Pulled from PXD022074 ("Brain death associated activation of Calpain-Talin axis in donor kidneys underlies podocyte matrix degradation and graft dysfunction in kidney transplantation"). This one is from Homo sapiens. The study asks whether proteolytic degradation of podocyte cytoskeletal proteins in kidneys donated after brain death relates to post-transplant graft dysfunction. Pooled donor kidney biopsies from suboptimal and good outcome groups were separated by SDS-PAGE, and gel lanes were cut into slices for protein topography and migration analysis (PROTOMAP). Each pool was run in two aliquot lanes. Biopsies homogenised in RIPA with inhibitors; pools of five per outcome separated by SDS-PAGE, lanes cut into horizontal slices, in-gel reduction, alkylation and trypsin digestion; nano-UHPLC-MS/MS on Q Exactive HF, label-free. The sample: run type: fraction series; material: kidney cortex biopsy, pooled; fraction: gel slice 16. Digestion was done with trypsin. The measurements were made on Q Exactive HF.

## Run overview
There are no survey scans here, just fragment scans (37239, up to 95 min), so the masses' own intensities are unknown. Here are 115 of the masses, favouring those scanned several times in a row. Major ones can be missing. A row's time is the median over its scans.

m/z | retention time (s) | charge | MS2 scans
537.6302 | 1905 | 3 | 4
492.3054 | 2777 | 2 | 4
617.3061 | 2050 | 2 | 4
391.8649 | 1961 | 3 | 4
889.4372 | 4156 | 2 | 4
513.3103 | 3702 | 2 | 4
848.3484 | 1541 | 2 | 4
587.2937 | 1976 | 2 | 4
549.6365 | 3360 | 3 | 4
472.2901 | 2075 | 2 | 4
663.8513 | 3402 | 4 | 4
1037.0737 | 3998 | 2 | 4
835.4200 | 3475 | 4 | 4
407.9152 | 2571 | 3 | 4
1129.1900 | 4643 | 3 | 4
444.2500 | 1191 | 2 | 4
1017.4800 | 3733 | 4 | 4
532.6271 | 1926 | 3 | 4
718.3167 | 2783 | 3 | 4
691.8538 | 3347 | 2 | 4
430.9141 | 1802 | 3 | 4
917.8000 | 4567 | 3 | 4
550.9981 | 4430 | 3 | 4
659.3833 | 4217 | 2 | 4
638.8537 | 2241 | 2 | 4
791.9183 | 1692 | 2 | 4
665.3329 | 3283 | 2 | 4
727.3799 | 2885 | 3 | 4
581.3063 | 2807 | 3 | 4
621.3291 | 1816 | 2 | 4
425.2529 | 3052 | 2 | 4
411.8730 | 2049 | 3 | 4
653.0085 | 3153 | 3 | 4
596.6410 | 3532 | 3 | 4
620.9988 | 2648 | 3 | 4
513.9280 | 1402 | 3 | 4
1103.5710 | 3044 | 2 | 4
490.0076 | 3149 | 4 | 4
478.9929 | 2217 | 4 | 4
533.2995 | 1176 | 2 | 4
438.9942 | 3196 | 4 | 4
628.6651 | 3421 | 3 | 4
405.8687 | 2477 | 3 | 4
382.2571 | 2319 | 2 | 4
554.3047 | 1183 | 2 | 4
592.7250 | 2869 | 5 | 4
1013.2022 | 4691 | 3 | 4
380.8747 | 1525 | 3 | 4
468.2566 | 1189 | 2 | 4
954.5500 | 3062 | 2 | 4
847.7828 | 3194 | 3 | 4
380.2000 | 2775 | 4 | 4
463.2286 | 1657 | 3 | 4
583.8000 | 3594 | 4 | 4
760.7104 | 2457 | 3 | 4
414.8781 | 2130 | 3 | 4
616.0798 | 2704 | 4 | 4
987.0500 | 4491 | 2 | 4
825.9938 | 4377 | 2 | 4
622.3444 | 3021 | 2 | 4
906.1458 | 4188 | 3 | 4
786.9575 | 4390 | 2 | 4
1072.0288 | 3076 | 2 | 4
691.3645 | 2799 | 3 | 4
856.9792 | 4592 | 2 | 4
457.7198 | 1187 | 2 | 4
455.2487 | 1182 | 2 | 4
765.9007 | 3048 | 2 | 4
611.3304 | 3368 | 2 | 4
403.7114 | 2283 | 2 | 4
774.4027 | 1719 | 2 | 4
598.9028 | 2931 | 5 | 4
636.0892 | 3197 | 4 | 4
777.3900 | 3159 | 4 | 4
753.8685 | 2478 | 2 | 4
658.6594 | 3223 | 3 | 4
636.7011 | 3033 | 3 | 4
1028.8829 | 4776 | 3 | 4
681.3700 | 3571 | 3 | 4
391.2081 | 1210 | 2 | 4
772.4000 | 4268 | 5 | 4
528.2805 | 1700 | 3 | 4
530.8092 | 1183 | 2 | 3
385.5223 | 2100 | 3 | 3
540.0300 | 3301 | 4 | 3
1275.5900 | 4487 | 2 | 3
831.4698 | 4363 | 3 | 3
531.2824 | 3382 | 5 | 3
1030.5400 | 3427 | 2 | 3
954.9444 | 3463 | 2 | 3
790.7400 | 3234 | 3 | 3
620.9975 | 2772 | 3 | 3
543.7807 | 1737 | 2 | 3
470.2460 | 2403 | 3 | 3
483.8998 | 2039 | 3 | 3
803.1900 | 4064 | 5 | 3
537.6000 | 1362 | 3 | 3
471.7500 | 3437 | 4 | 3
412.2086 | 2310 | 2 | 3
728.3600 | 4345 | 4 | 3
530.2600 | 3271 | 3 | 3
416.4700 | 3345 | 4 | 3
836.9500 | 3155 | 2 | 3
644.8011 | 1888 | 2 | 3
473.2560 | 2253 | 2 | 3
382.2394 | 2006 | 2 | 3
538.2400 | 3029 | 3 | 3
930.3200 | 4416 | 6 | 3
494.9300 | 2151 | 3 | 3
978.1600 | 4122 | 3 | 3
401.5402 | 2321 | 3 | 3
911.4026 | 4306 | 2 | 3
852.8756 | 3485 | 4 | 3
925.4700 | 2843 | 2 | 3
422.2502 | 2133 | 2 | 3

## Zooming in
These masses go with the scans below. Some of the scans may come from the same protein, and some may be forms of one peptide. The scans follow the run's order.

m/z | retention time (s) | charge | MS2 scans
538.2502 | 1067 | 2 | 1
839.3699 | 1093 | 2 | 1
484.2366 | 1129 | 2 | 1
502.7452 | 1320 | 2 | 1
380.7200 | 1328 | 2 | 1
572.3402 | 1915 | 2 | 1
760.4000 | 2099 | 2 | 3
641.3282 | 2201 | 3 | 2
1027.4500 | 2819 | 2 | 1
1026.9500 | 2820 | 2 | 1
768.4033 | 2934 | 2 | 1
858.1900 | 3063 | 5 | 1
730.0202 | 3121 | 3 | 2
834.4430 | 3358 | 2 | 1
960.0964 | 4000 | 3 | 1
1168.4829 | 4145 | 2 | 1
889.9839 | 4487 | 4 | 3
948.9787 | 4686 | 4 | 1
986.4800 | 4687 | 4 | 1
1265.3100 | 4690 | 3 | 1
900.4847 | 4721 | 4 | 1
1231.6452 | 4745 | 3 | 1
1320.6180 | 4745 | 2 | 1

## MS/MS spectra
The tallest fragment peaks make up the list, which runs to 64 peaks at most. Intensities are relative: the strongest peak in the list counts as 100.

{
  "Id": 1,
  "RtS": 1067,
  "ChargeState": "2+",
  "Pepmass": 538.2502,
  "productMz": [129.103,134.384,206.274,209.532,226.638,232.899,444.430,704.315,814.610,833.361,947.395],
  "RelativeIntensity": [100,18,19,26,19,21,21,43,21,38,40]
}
Assignment: KNEGSC[+57.0215]GPAR
Estimated probability: 90%
Not ruled out: none
Interpreted peaks: 704.315: y7; 833.361: y8; 947.395: y9

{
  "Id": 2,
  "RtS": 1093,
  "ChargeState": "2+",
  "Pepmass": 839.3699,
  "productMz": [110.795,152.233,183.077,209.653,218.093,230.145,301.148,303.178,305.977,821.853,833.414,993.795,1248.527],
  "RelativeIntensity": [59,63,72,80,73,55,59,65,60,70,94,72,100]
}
Assignment: AQTEGNEDSEGKEQR
Estimated probability: 90%
Not ruled out: none
Interpreted peaks: 183.077: b2-NH3; 301.148: b3; 303.178: y2; 833.414: y7; 1248.527: y11

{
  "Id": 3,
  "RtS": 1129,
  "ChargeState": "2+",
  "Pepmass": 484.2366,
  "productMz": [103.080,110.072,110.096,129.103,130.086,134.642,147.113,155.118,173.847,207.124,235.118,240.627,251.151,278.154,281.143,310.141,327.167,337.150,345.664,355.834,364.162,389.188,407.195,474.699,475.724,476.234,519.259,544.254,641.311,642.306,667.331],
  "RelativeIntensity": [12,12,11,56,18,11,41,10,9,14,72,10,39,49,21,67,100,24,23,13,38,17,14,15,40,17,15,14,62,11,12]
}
Assignment: [+26.0157]-KGDPHEMK
Estimated probability: 90%
Not ruled out: none
Interpreted peaks: 110.072: imm H; 129.103: y1-H2O; 130.086: y1-NH3; 147.113: y1; 155.118: b1; 207.124: internal PH-CO; 235.118: internal PH; 278.154: y2; 281.143: b5++; 310.141: b3-NH3; 327.167: b3; 337.150: b6-NH3++; 345.664: b6++; 364.162: internal PHE; 389.188: y3-H2O; 407.195: y3; 475.724: prec-NH3++; 544.254: y4; 641.311: y5

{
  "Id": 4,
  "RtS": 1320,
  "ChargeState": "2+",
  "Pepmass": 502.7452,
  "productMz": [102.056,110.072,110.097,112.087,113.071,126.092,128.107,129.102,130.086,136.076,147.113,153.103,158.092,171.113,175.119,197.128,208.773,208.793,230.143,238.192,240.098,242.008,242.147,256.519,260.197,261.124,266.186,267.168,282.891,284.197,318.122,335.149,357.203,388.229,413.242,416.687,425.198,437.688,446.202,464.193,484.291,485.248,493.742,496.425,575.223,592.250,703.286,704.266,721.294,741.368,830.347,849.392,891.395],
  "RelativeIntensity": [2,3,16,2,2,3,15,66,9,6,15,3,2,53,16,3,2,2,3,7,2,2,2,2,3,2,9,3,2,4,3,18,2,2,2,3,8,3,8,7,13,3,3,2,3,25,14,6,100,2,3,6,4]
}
Assignment: IEGLQEC[+57.0215]R
Estimated probability: 85%
Not ruled out: none of these (15%)
Interpreted peaks: 102.056: imm E; 112.087: imm R-NH3; 158.092: y1-NH3; 175.119: y1; 318.122: y2-NH3; 335.149: y2; 413.242: b4; 437.688: y7-NH3++; 446.202: y7++; 464.193: y3; 493.742: prec-H2O++; 575.223: y4-NH3; 592.250: y4; 891.395: y7

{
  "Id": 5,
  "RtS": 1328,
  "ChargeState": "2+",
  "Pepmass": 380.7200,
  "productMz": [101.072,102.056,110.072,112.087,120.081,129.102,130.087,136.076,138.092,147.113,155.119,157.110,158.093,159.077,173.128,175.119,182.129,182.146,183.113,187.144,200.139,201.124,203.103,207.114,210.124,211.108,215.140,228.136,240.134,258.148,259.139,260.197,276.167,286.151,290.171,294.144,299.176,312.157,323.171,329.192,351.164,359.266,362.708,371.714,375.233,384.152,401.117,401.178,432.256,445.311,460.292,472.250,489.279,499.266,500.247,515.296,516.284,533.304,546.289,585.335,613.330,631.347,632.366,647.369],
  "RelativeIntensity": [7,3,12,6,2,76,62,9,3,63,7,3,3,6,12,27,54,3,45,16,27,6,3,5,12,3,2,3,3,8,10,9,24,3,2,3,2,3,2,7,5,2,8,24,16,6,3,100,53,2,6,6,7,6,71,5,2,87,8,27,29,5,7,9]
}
Assignment: QVTGVTR
Estimated probability: 99%
Not ruled out: none
Interpreted peaks: 101.072: a1; 112.087: imm R-NH3; 157.110: y1-H2O; 158.093: y1-NH3; 175.119: y1; 200.139: a2; 210.124: b2-H2O; 211.108: b2-NH3; 228.136: b2; 258.148: y5-H2O++; 259.139: y2-NH3; 276.167: y2; 312.157: b3-NH3; 371.714: prec-H2O++; 375.233: y3; 432.256: y4; 515.296: y5-H2O; 533.304: y5

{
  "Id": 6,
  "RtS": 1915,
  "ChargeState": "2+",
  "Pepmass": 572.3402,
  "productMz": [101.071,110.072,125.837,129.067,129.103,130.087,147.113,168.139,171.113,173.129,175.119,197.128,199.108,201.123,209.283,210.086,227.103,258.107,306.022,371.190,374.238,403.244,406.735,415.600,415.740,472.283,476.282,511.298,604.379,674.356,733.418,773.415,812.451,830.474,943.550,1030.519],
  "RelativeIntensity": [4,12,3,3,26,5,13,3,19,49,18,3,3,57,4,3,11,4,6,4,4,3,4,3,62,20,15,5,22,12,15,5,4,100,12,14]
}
Assignment: SLLPEKTVTR
Estimated probability: 99%
Not ruled out: none
Interpreted peaks: 173.129: a2; 175.119: y1; 199.108: internal PE-CO; 201.123: b2; 227.103: internal PE; 406.735: y7-H2O++; 415.740: y7++; 472.283: y8++; 476.282: y4; 604.379: y5; 733.418: y6; 830.474: y7; 943.550: y8

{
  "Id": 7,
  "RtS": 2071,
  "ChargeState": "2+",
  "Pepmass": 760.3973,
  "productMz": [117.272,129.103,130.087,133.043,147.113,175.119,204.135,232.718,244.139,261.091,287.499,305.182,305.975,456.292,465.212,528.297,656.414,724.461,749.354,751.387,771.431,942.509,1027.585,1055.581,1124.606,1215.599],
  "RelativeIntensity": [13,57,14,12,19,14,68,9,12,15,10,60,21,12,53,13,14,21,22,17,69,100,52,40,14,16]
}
Assignment: SRVITVDGNIC[+57.0215]TGK
Estimated probability: 99%
Not ruled out: none
Interpreted peaks: 129.103: y1-H2O; 130.087: y1-NH3; 133.043: imm C(cam); 147.113: y1; 204.135: y2; 244.139: b2; 305.182: y3; 456.292: b4; 465.212: y4; 528.297: b10++; 656.414: b6; 749.354: y7; 751.387: prec-H2O++; 771.431: b7; 942.509: b9; 1027.585: a10; 1055.581: b10; 1215.599: b11

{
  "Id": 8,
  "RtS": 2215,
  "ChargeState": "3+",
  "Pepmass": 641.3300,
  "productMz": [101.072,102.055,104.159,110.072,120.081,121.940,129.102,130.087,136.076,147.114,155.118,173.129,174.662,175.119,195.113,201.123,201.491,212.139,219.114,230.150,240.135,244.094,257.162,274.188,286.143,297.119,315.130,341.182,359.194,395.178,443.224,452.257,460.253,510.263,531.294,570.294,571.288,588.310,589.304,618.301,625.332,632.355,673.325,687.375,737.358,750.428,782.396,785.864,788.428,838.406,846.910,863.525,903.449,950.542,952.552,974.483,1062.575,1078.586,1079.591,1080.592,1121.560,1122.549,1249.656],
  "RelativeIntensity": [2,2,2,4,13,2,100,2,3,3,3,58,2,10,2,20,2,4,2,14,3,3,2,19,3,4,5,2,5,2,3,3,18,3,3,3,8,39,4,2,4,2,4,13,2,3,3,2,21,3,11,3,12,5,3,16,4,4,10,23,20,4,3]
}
Assignment: TKENAEKFADTVQGEVR
Estimated probability: 90%
Not ruled out: none
Interpreted peaks: 101.072: imm Q; 102.055: imm E; 120.081: imm F; 173.129: internal TV-CO; 175.119: y1; 201.123: internal TV; 212.139: b2-H2O; 219.114: internal FA; 230.150: b2; 244.094: internal EN; 257.162: y2-NH3; 274.188: y2; 286.143: y5-NH3++; 297.119: internal ENA-H2O; 315.130: internal ENA; 341.182: b3-H2O; 359.194: b3; 443.224: y4-NH3; 460.253: y4; 510.263: b9++; 570.294: y5-H2O; 571.288: y5-NH3; 588.310: y5; 618.301: b11++; 625.332: y11++; 687.375: y6; 782.396: y14++; 788.428: y7; 838.406: y15-NH3++; 846.910: y15++; 903.449: y8; 974.483: y9; 1121.560: y10; 1249.656: y11

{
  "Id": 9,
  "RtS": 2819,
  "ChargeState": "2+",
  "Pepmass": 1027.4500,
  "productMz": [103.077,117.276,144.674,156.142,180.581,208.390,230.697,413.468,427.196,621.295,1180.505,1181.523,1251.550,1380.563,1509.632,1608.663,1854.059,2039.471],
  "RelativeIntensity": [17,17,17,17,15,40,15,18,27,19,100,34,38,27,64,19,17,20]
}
Assignment: SGGAATVEEAPSEFEEEASR isolated at M+1
Estimated probability: 60%
Not ruled out: none of these (40%)
Interpreted peaks: 427.196: b6-H2O; 1180.505: y10; 1251.550: y11; 1509.632: y13

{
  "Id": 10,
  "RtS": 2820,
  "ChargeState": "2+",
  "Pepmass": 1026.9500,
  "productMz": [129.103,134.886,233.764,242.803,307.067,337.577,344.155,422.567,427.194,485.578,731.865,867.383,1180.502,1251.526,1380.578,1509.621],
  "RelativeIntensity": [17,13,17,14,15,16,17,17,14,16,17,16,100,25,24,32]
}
Assignment: SGGAATVEEAPSEFEEEASR
Estimated probability: 90%
Not ruled out: none
Interpreted peaks: 344.155: b5; 427.194: b6-H2O; 867.383: y7; 1180.502: y10; 1251.526: y11; 1380.578: y12; 1509.621: y13

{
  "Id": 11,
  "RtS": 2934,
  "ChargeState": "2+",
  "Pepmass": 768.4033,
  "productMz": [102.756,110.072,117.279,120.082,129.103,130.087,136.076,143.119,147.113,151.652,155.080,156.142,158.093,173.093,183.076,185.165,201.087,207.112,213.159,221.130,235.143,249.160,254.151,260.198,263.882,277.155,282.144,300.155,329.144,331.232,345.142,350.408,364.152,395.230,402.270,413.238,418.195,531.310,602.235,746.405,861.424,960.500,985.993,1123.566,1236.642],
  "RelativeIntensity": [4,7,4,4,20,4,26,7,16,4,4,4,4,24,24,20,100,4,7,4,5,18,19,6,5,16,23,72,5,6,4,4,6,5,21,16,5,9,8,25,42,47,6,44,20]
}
Assignment: EAVLYVDSQEAALK
Estimated probability: 99%
Not ruled out: none
Interpreted peaks: 129.103: y1-H2O; 130.087: y1-NH3; 136.076: imm Y; 147.113: y1; 173.093: a2; 183.076: b2-H2O; 185.165: internal VL-CO; 201.087: b2; 213.159: internal VL; 249.160: internal LY-CO; 260.198: y2; 277.155: internal LY; 282.144: b3-H2O; 300.155: b3; 329.144: internal QEA; 331.232: y3; 345.142: internal SQE; 395.230: b4-H2O; 402.270: y4; 413.238: b4; 531.310: y5; 746.405: y7; 861.424: y8; 960.500: y9; 1123.566: y10; 1236.642: y11

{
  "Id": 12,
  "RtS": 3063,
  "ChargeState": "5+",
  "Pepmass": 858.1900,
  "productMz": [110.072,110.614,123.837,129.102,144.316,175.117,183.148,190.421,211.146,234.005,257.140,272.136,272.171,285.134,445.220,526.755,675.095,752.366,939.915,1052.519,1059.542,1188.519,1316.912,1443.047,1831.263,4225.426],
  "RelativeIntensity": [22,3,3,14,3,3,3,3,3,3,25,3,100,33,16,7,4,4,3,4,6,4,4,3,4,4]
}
Assignment: HFPEAGIHYPDSTTGDGKPLATDYN[+0.9840]GNC[+57.0215]SLEKFYDDPR isolated at M+1
Estimated probability: 50%
Not ruled out: HFPEAGIHYPDSTTGDGKPLATDYNGN[+0.9840]C[+57.0215]SLEKFYDDPR isolated at M+1 (10%); none of these (40%)
Interpreted peaks, assuming the first: 110.072: imm H; 175.117: y1; 183.148: internal PL-CO; 211.146: internal PL; 257.140: a2; 272.171: y2; 285.134: b2; 445.220: b8++; 526.755: b9++; 752.366: b7; 939.915: y15++; 1188.519: y20++

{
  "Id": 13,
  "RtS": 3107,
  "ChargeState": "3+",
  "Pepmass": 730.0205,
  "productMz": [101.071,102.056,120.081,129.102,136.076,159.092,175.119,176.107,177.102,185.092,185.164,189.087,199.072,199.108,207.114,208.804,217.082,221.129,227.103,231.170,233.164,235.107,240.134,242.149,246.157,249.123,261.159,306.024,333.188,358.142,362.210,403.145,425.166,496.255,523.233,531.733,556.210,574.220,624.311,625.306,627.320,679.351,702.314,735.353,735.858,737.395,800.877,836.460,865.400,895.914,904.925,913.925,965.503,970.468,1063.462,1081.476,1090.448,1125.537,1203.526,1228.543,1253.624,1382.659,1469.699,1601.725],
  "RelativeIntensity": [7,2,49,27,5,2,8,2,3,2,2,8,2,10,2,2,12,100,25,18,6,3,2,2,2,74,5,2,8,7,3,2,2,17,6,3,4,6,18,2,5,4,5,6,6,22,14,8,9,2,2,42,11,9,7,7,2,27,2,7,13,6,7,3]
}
Assignment: TFLPEMSEKC[+57.0215]EVLQYSAR
Estimated probability: 99%
Not ruled out: none
Interpreted peaks: 101.071: imm Q; 102.056: imm E; 120.081: imm F; 136.076: imm Y; 175.119: y1; 189.087: internal SE-CO; 199.072: internal SE-H2O; 199.108: internal PE-CO; 217.082: internal SE; 221.129: a2; 227.103: internal PE; 233.164: internal FL-CO; 242.149: internal LQ; 246.157: y2; 249.123: b2; 261.159: internal FL; 333.188: y3; 358.142: internal PEM; 362.210: b3; 496.255: y4; 574.220: internal PEMSE; 624.311: y5; 627.320: y10++; 702.314: internal PEMSEK; 735.353: y12++; 735.858: y12++ M+1; 737.395: y6; 800.877: y13++; 836.460: y7; 865.400: y14++; 904.925: y15-H2O++; 913.925: y15++; 965.503: y8; 970.468: y16++; 1125.537: y9; 1253.624: y10; 1469.699: y12

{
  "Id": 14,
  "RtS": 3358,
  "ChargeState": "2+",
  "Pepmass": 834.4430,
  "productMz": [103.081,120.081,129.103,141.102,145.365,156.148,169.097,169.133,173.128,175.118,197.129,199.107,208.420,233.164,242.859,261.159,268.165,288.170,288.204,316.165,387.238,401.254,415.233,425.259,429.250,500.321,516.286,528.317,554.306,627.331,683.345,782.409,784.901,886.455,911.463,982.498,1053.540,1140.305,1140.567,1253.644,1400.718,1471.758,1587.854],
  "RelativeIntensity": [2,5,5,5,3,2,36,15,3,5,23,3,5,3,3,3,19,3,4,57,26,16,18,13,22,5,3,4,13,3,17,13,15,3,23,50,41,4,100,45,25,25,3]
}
Assignment: VPAFLSAAEVEEHLR
Estimated probability: 99%
Not ruled out: none
Interpreted peaks: 120.081: imm F; 141.102: internal PA-CO; 169.097: internal PA; 169.133: a2; 175.118: y1; 197.129: b2; 233.164: internal FL-CO; 261.159: internal FL; 268.165: b3; 288.204: y2; 316.165: internal PAF; 387.238: a4; 415.233: b4; 425.259: y3; 429.250: internal PAFL; 500.321: a5; 528.317: b5; 554.306: y4; 627.331: y11++; 683.345: y5; 782.409: y6; 784.901: y14++; 886.455: b9; 911.463: y7; 982.498: y8; 1053.540: y9; 1140.567: y10; 1253.644: y11; 1400.718: y12; 1471.758: y13

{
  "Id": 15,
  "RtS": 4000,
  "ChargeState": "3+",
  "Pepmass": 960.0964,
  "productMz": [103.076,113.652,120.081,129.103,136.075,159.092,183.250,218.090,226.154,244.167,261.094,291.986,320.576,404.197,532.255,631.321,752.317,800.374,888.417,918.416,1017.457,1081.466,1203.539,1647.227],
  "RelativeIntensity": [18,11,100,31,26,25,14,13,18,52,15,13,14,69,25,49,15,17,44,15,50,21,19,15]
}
Assignment: EALTKDMEYFFGENWEEQVQC[+57.0215]PK
Estimated probability: 90%
Not ruled out: none
Interpreted peaks: 120.081: imm F; 129.103: y1-H2O; 136.075: imm Y; 159.092: imm W; 226.154: y2-H2O; 244.167: y2; 404.197: y3; 532.255: y4; 631.321: y5; 752.317: y12++; 888.417: y7; 918.416: b8; 1017.457: y8; 1081.466: b9; 1203.539: y9

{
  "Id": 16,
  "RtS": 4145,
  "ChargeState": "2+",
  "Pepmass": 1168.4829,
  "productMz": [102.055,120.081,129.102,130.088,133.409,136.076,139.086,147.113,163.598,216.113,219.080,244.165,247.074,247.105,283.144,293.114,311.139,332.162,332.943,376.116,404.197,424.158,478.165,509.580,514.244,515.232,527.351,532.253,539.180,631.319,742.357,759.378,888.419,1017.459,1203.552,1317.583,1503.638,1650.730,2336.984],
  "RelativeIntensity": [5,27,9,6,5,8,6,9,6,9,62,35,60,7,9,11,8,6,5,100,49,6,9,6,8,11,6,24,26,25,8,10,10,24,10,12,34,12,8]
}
Compared with scan 15, the neutral mass is about 542.32 Da lighter. Shared peaks include that scan's y2, y3, y4, y5, y7, y8 and y9.
Assignment: DMEYFFGENWEEQVQC[+57.0215]PK
Estimated probability: 99%
Not ruled out: none
Interpreted peaks: 102.055: imm E; 120.081: imm F; 129.102: y1-H2O; 130.088: y1-NH3; 136.076: imm Y; 147.113: y1; 219.080: a2; 244.165: y2; 247.074: b2; 283.144: internal YF-CO; 293.114: internal EY; 311.139: internal YF; 376.116: b3; 404.197: y3; 514.244: y4-H2O; 515.232: y4-NH3; 532.253: y4; 539.180: b4; 631.319: y5; 742.357: y6-NH3; 759.378: y6; 888.419: y7; 1017.459: y8; 1203.552: y9; 1317.583: y10; 1503.638: y12; 1650.730: y13

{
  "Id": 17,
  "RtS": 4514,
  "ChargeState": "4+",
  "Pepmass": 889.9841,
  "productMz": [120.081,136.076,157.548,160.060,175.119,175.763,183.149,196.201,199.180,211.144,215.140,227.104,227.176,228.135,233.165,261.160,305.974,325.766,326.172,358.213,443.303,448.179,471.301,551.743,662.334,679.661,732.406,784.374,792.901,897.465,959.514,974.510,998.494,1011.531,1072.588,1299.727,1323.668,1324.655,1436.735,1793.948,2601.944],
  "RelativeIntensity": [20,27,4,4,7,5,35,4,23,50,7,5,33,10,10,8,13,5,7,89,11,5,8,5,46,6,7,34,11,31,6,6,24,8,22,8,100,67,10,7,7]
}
Assignment: LLVQDKFEVLNYTSIPIFLPEVTIGAHQTDR
Estimated probability: 90%
Not ruled out: none
Interpreted peaks: 120.081: imm F; 136.076: imm Y; 175.119: y1; 183.149: internal IP-CO; 199.180: a2; 211.144: internal IP; 215.140: internal TI; 227.104: internal PE; 227.176: b2; 228.135: internal VQ; 233.165: internal IF-CO; 261.160: internal IF; 326.172: internal PEV; 358.213: internal PIF; 662.334: y12++; 784.374: y7; 897.465: y8; 998.494: y9; 1072.588: b9; 1299.727: b11; 1323.668: y12; 1436.735: y13; 1793.948: y16

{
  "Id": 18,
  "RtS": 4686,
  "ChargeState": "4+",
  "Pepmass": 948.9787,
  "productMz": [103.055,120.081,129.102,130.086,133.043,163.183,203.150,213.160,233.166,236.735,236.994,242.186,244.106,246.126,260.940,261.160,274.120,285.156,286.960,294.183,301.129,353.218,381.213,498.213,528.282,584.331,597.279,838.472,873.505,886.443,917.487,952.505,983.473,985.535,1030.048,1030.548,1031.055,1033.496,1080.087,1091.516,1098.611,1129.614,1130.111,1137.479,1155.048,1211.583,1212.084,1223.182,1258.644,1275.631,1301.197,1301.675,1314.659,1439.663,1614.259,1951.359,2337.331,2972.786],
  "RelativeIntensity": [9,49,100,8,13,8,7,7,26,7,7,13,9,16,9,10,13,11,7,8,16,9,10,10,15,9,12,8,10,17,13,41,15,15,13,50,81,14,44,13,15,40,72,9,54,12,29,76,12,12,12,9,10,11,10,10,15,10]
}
Assignment: FLKPPSSEVLC[+57.0215]ILGAGVQAYSHYEIFTEQFSFK
Estimated probability: 90%
Not ruled out: none
Interpreted peaks: 120.081: imm F; 129.102: y1-H2O; 130.086: y1-NH3; 133.043: imm C(cam); 233.166: a2; 261.160: b2; 285.156: internal GVQ; 294.183: y2; 381.213: y3; 528.282: y4; 886.443: y7; 985.535: b9; 1033.496: y8; 1098.611: b10; 1155.048: y20++; 1211.583: y21++; 1212.084: y21++ M+1; 1258.644: b11; 1275.631: y10

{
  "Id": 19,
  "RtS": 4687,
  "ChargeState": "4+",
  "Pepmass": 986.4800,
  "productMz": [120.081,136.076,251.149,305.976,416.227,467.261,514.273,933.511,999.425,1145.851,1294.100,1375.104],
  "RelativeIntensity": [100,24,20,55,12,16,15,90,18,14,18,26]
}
Assignment: HLANMMGEDPETFTQEDIDRAIAYLFPSGLFEKR isolated at M+1
Estimated probability: 55%
Not ruled out: none of these (45%)
Interpreted peaks: 120.081: imm F; 136.076: imm Y; 251.149: b2; 467.261: y8++; 933.511: y8; 1375.104: b24++

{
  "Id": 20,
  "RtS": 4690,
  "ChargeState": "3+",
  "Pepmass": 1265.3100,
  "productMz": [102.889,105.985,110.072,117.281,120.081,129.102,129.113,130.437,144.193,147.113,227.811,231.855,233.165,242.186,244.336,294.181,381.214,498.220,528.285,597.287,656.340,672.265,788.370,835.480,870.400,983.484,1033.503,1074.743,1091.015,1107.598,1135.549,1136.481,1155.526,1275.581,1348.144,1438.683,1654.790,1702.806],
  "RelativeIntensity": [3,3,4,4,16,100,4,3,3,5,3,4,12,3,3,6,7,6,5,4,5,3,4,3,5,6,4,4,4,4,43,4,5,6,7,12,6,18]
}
Assignment: FLKPPSSEVLC[+57.0215]ILGAGVQAYSHYEIFTEQFSFK isolated at M+1
Estimated probability: 90%
Not ruled out: none
Interpreted peaks: 110.072: imm H; 120.081: imm F; 129.102: y1-H2O; 147.113: y1; 233.165: a2; 294.181: y2; 381.214: y3; 498.220: internal PPSSE; 528.285: y4; 597.287: internal PPSSEV; 656.340: y5; 788.370: y12++; 1033.503: y8; 1091.015: y18++; 1135.549: y30+++; 1348.144: y23++; 1438.683: y11; 1702.806: y30++

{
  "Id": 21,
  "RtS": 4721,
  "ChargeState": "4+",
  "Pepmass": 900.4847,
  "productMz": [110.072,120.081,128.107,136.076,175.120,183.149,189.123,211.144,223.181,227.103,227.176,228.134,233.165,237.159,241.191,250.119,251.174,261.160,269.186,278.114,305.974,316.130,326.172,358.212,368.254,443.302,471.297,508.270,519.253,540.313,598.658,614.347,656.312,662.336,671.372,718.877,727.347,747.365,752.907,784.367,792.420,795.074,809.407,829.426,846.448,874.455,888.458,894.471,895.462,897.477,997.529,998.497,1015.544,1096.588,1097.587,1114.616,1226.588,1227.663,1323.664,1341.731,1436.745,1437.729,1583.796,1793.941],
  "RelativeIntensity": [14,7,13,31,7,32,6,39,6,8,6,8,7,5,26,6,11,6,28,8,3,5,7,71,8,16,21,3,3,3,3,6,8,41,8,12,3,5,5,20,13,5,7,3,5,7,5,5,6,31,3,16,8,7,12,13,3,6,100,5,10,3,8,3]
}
Against scan 17, this peptide measures about 42.00 Da heavier. The peaks in common include that scan's y1, y7, y9, y12, y12++, y13 and y16. Moved by the same mass: scan 17's b2 to 269.186, b11 to 1341.731.
Assignment: [+42.0106]-LLVQDKFEVLNYTSIPIFLPEVTIGAHQTDR
Estimated probability: 90%
Not ruled out: none
Interpreted peaks: 110.072: imm H; 120.081: imm F; 128.107: a1; 136.076: imm Y; 175.120: y1; 183.149: internal IP-CO; 211.144: internal IP; 227.103: internal PE; 228.134: internal VQ; 233.165: internal IF-CO; 241.191: a2; 250.119: internal NY-CO; 251.174: b2-H2O; 261.160: internal IF; 269.186: b2; 278.114: internal NY; 326.172: internal PEV; 358.212: internal PIF; 368.254: b3; 471.297: internal IPIF; 508.270: b8++; 519.253: y4; 598.658: y16+++; 614.347: b10++; 656.312: y5; 662.336: y12++; 671.372: b11++; 718.877: y13++; 727.347: y6; 752.907: b12++; 784.367: y7; 792.420: y14++; 894.471: b15-H2O++; 897.477: y16++; 997.529: y18++; 998.497: y9; 1015.544: b8; 1096.588: b9-H2O; 1097.587: y10; 1114.616: b9; 1323.664: y12; 1341.731: b11; 1436.745: y13; 1583.796: y14; 1793.941: y16

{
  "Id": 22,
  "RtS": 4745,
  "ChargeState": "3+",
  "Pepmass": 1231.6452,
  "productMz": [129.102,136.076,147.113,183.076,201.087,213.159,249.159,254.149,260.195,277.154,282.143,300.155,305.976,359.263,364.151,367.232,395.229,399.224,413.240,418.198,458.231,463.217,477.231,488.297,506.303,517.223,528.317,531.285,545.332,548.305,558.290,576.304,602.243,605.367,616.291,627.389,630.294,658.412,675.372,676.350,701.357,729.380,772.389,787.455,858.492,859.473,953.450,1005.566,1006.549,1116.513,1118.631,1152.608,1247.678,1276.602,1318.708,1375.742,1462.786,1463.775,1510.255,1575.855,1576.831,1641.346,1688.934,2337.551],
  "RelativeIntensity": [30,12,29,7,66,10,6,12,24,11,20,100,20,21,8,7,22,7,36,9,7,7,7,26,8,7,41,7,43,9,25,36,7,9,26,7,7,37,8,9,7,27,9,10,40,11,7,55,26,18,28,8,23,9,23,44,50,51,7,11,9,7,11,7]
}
Compared with scan 11, this peptide measures about 2157.12 Da heavier. Recurring here: that scan's b2, b3, b4, y1 and y2.
Assignment: EAVLYVDSQEAALKESGDVLLSGAEIFAELGEVIK
Estimated probability: 99%
Not ruled out: none
Interpreted peaks: 129.102: y1-H2O; 136.076: imm Y; 147.113: y1; 183.076: b2-H2O; 201.087: b2; 213.159: internal VL; 249.159: internal LY-CO; 260.195: y2; 277.154: internal LY; 282.143: b3-H2O; 300.155: b3; 359.263: y3; 395.229: b4-H2O; 399.224: internal LGEV; 413.240: b4; 545.332: y5; 548.305: a5; 558.290: b5-H2O; 576.304: b5; 658.412: y6; 675.372: b6; 772.389: b7-H2O; 787.455: y7; 858.492: y8; 953.450: b18++; 1005.566: y9; 1116.513: b10-H2O; 1118.631: y10; 1152.608: y22++; 1247.678: y11; 1276.602: b12; 1318.708: y12; 1375.742: y13; 1462.786: y14; 1575.855: y15; 1688.934: y16

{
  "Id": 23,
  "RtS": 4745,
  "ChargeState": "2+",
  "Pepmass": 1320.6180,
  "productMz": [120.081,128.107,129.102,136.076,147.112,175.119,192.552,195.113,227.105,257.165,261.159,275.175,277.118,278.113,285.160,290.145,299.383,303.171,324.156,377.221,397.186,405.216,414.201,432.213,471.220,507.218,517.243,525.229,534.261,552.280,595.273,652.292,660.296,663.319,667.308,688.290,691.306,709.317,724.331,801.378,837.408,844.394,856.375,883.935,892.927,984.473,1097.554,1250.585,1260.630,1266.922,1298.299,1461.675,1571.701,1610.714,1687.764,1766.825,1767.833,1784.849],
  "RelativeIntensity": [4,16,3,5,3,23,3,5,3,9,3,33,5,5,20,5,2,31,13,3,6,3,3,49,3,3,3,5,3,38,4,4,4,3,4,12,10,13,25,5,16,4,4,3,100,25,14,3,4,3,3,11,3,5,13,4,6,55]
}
Assignment: [+42.0106]-LFEYGGFPPESNYLFLGDYVDR
Estimated probability: 85%
Not ruled out: none of these (15%)
Interpreted peaks: 120.081: imm F; 128.107: a1; 136.076: imm Y; 175.119: y1; 195.113: internal PP; 261.159: internal LF; 275.175: a2; 277.118: internal FE; 278.113: internal NY; 285.160: b2-H2O; 290.145: y2; 303.171: b2; 324.156: internal PPE; 414.201: b3-H2O; 432.213: b3; 471.220: internal FPPE; 525.229: internal PPESN; 534.261: y4-H2O; 552.280: y4; 595.273: b4; 652.292: b5; 667.308: y5; 688.290: internal PPESNY; 691.306: b6-H2O; 709.317: b6; 724.331: y6; 837.408: y7; 844.394: y14++; 856.375: b7; 883.935: y15-H2O++; 892.927: y15++; 984.473: y8; 1097.554: y9; 1260.630: y10; 1461.675: y12; 1687.764: y14; 1766.825: y15-H2O; 1767.833: y15-NH3; 1784.849: y15

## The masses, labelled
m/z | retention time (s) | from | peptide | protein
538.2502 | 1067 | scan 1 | KNEGSC[+57.0215]GPAR | STARD7
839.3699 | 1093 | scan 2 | AQTEGNEDSEGKEQR | STARD7
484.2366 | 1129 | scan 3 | [+26.0157]-KGDPHEMK | NDUFA10
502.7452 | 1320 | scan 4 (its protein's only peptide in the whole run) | IEGLQEC[+57.0215]R | LRRC9 (rests on one peptide)
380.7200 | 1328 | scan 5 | QVTGVTR | NACA (or a close relative)
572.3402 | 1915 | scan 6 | SLLPEKTVTR | MRPS9
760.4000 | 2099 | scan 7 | SRVITVDGNIC[+57.0215]TGK | NDUFA10
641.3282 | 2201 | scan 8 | TKENAEKFADTVQGEVR | CRYM
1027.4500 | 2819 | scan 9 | SGGAATVEEAPSEFEEEASR isolated at M+1 (uncertain) | GIPC3, if the peptide is right
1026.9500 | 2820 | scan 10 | SGGAATVEEAPSEFEEEASR | GIPC3
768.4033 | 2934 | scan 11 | EAVLYVDSQEAALK | CRYM
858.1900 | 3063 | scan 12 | HFPEAGIHYPDSTTGDGKPLATDYN[+0.9840]GNC[+57.0215]SLEKFYDDPR isolated at M+1 (uncertain) | NDUFA10, if the peptide is right
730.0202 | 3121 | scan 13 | TFLPEMSEKC[+57.0215]EVLQYSAR | NDUFA10
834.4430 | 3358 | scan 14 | VPAFLSAAEVEEHLR | CRYM
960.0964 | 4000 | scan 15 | EALTKDMEYFFGENWEEQVQC[+57.0215]PK | HMOX2
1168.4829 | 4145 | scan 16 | DMEYFFGENWEEQVQC[+57.0215]PK | HMOX2
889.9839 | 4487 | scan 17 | LLVQDKFEVLNYTSIPIFLPEVTIGAHQTDR | NDUFA10
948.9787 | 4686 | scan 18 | FLKPPSSEVLC[+57.0215]ILGAGVQAYSHYEIFTEQFSFK | CRYM
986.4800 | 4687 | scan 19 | HLANMMGEDPETFTQEDIDRAIAYLFPSGLFEKR isolated at M+1 (uncertain) | MRPS9, if the peptide is right
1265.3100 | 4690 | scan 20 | FLKPPSSEVLC[+57.0215]ILGAGVQAYSHYEIFTEQFSFK isolated at M+1 | CRYM
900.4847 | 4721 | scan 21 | [+42.0106]-LLVQDKFEVLNYTSIPIFLPEVTIGAHQTDR | NDUFA10
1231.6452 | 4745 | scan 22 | EAVLYVDSQEAALKESGDVLLSGAEIFAELGEVIK | CRYM
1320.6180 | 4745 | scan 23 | [+42.0106]-LFEYGGFPPESNYLFLGDYVDR | PPP1CA (or a close relative)

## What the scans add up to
- Scans 1 and 2: 2 peptides of StAR-related lipid transfer protein 7, mitochondrial (STARD7, Q9NQZ5). These scans cover residues 126-140 and 357-366 of its 370 residues.
- Scans 3, 7, 13, 17 and 21: 4 peptides of NADH dehydrogenase [ubiquinone] 1 alpha subcomplex subunit 10, mitochondrial (NDUFA10, O95299). These scans cover residues 57-70, 221-228, 244-261 and 296-326 of its 355 residues. Scan 12 may belong here too.
- Scans 8, 11, 14, 18, 20 and 22: 5 peptides of Ketimine reductase mu-crystallin (CRYM, Q14894). These scans cover residues 4-18, 130-162, 170-186 and 243-277 of its 314 residues.
- Scans 15 and 16: 2 peptides of Heme oxygenase 2 (HMOX2, P30519). These scans cover residues 107-129 of its 316 residues.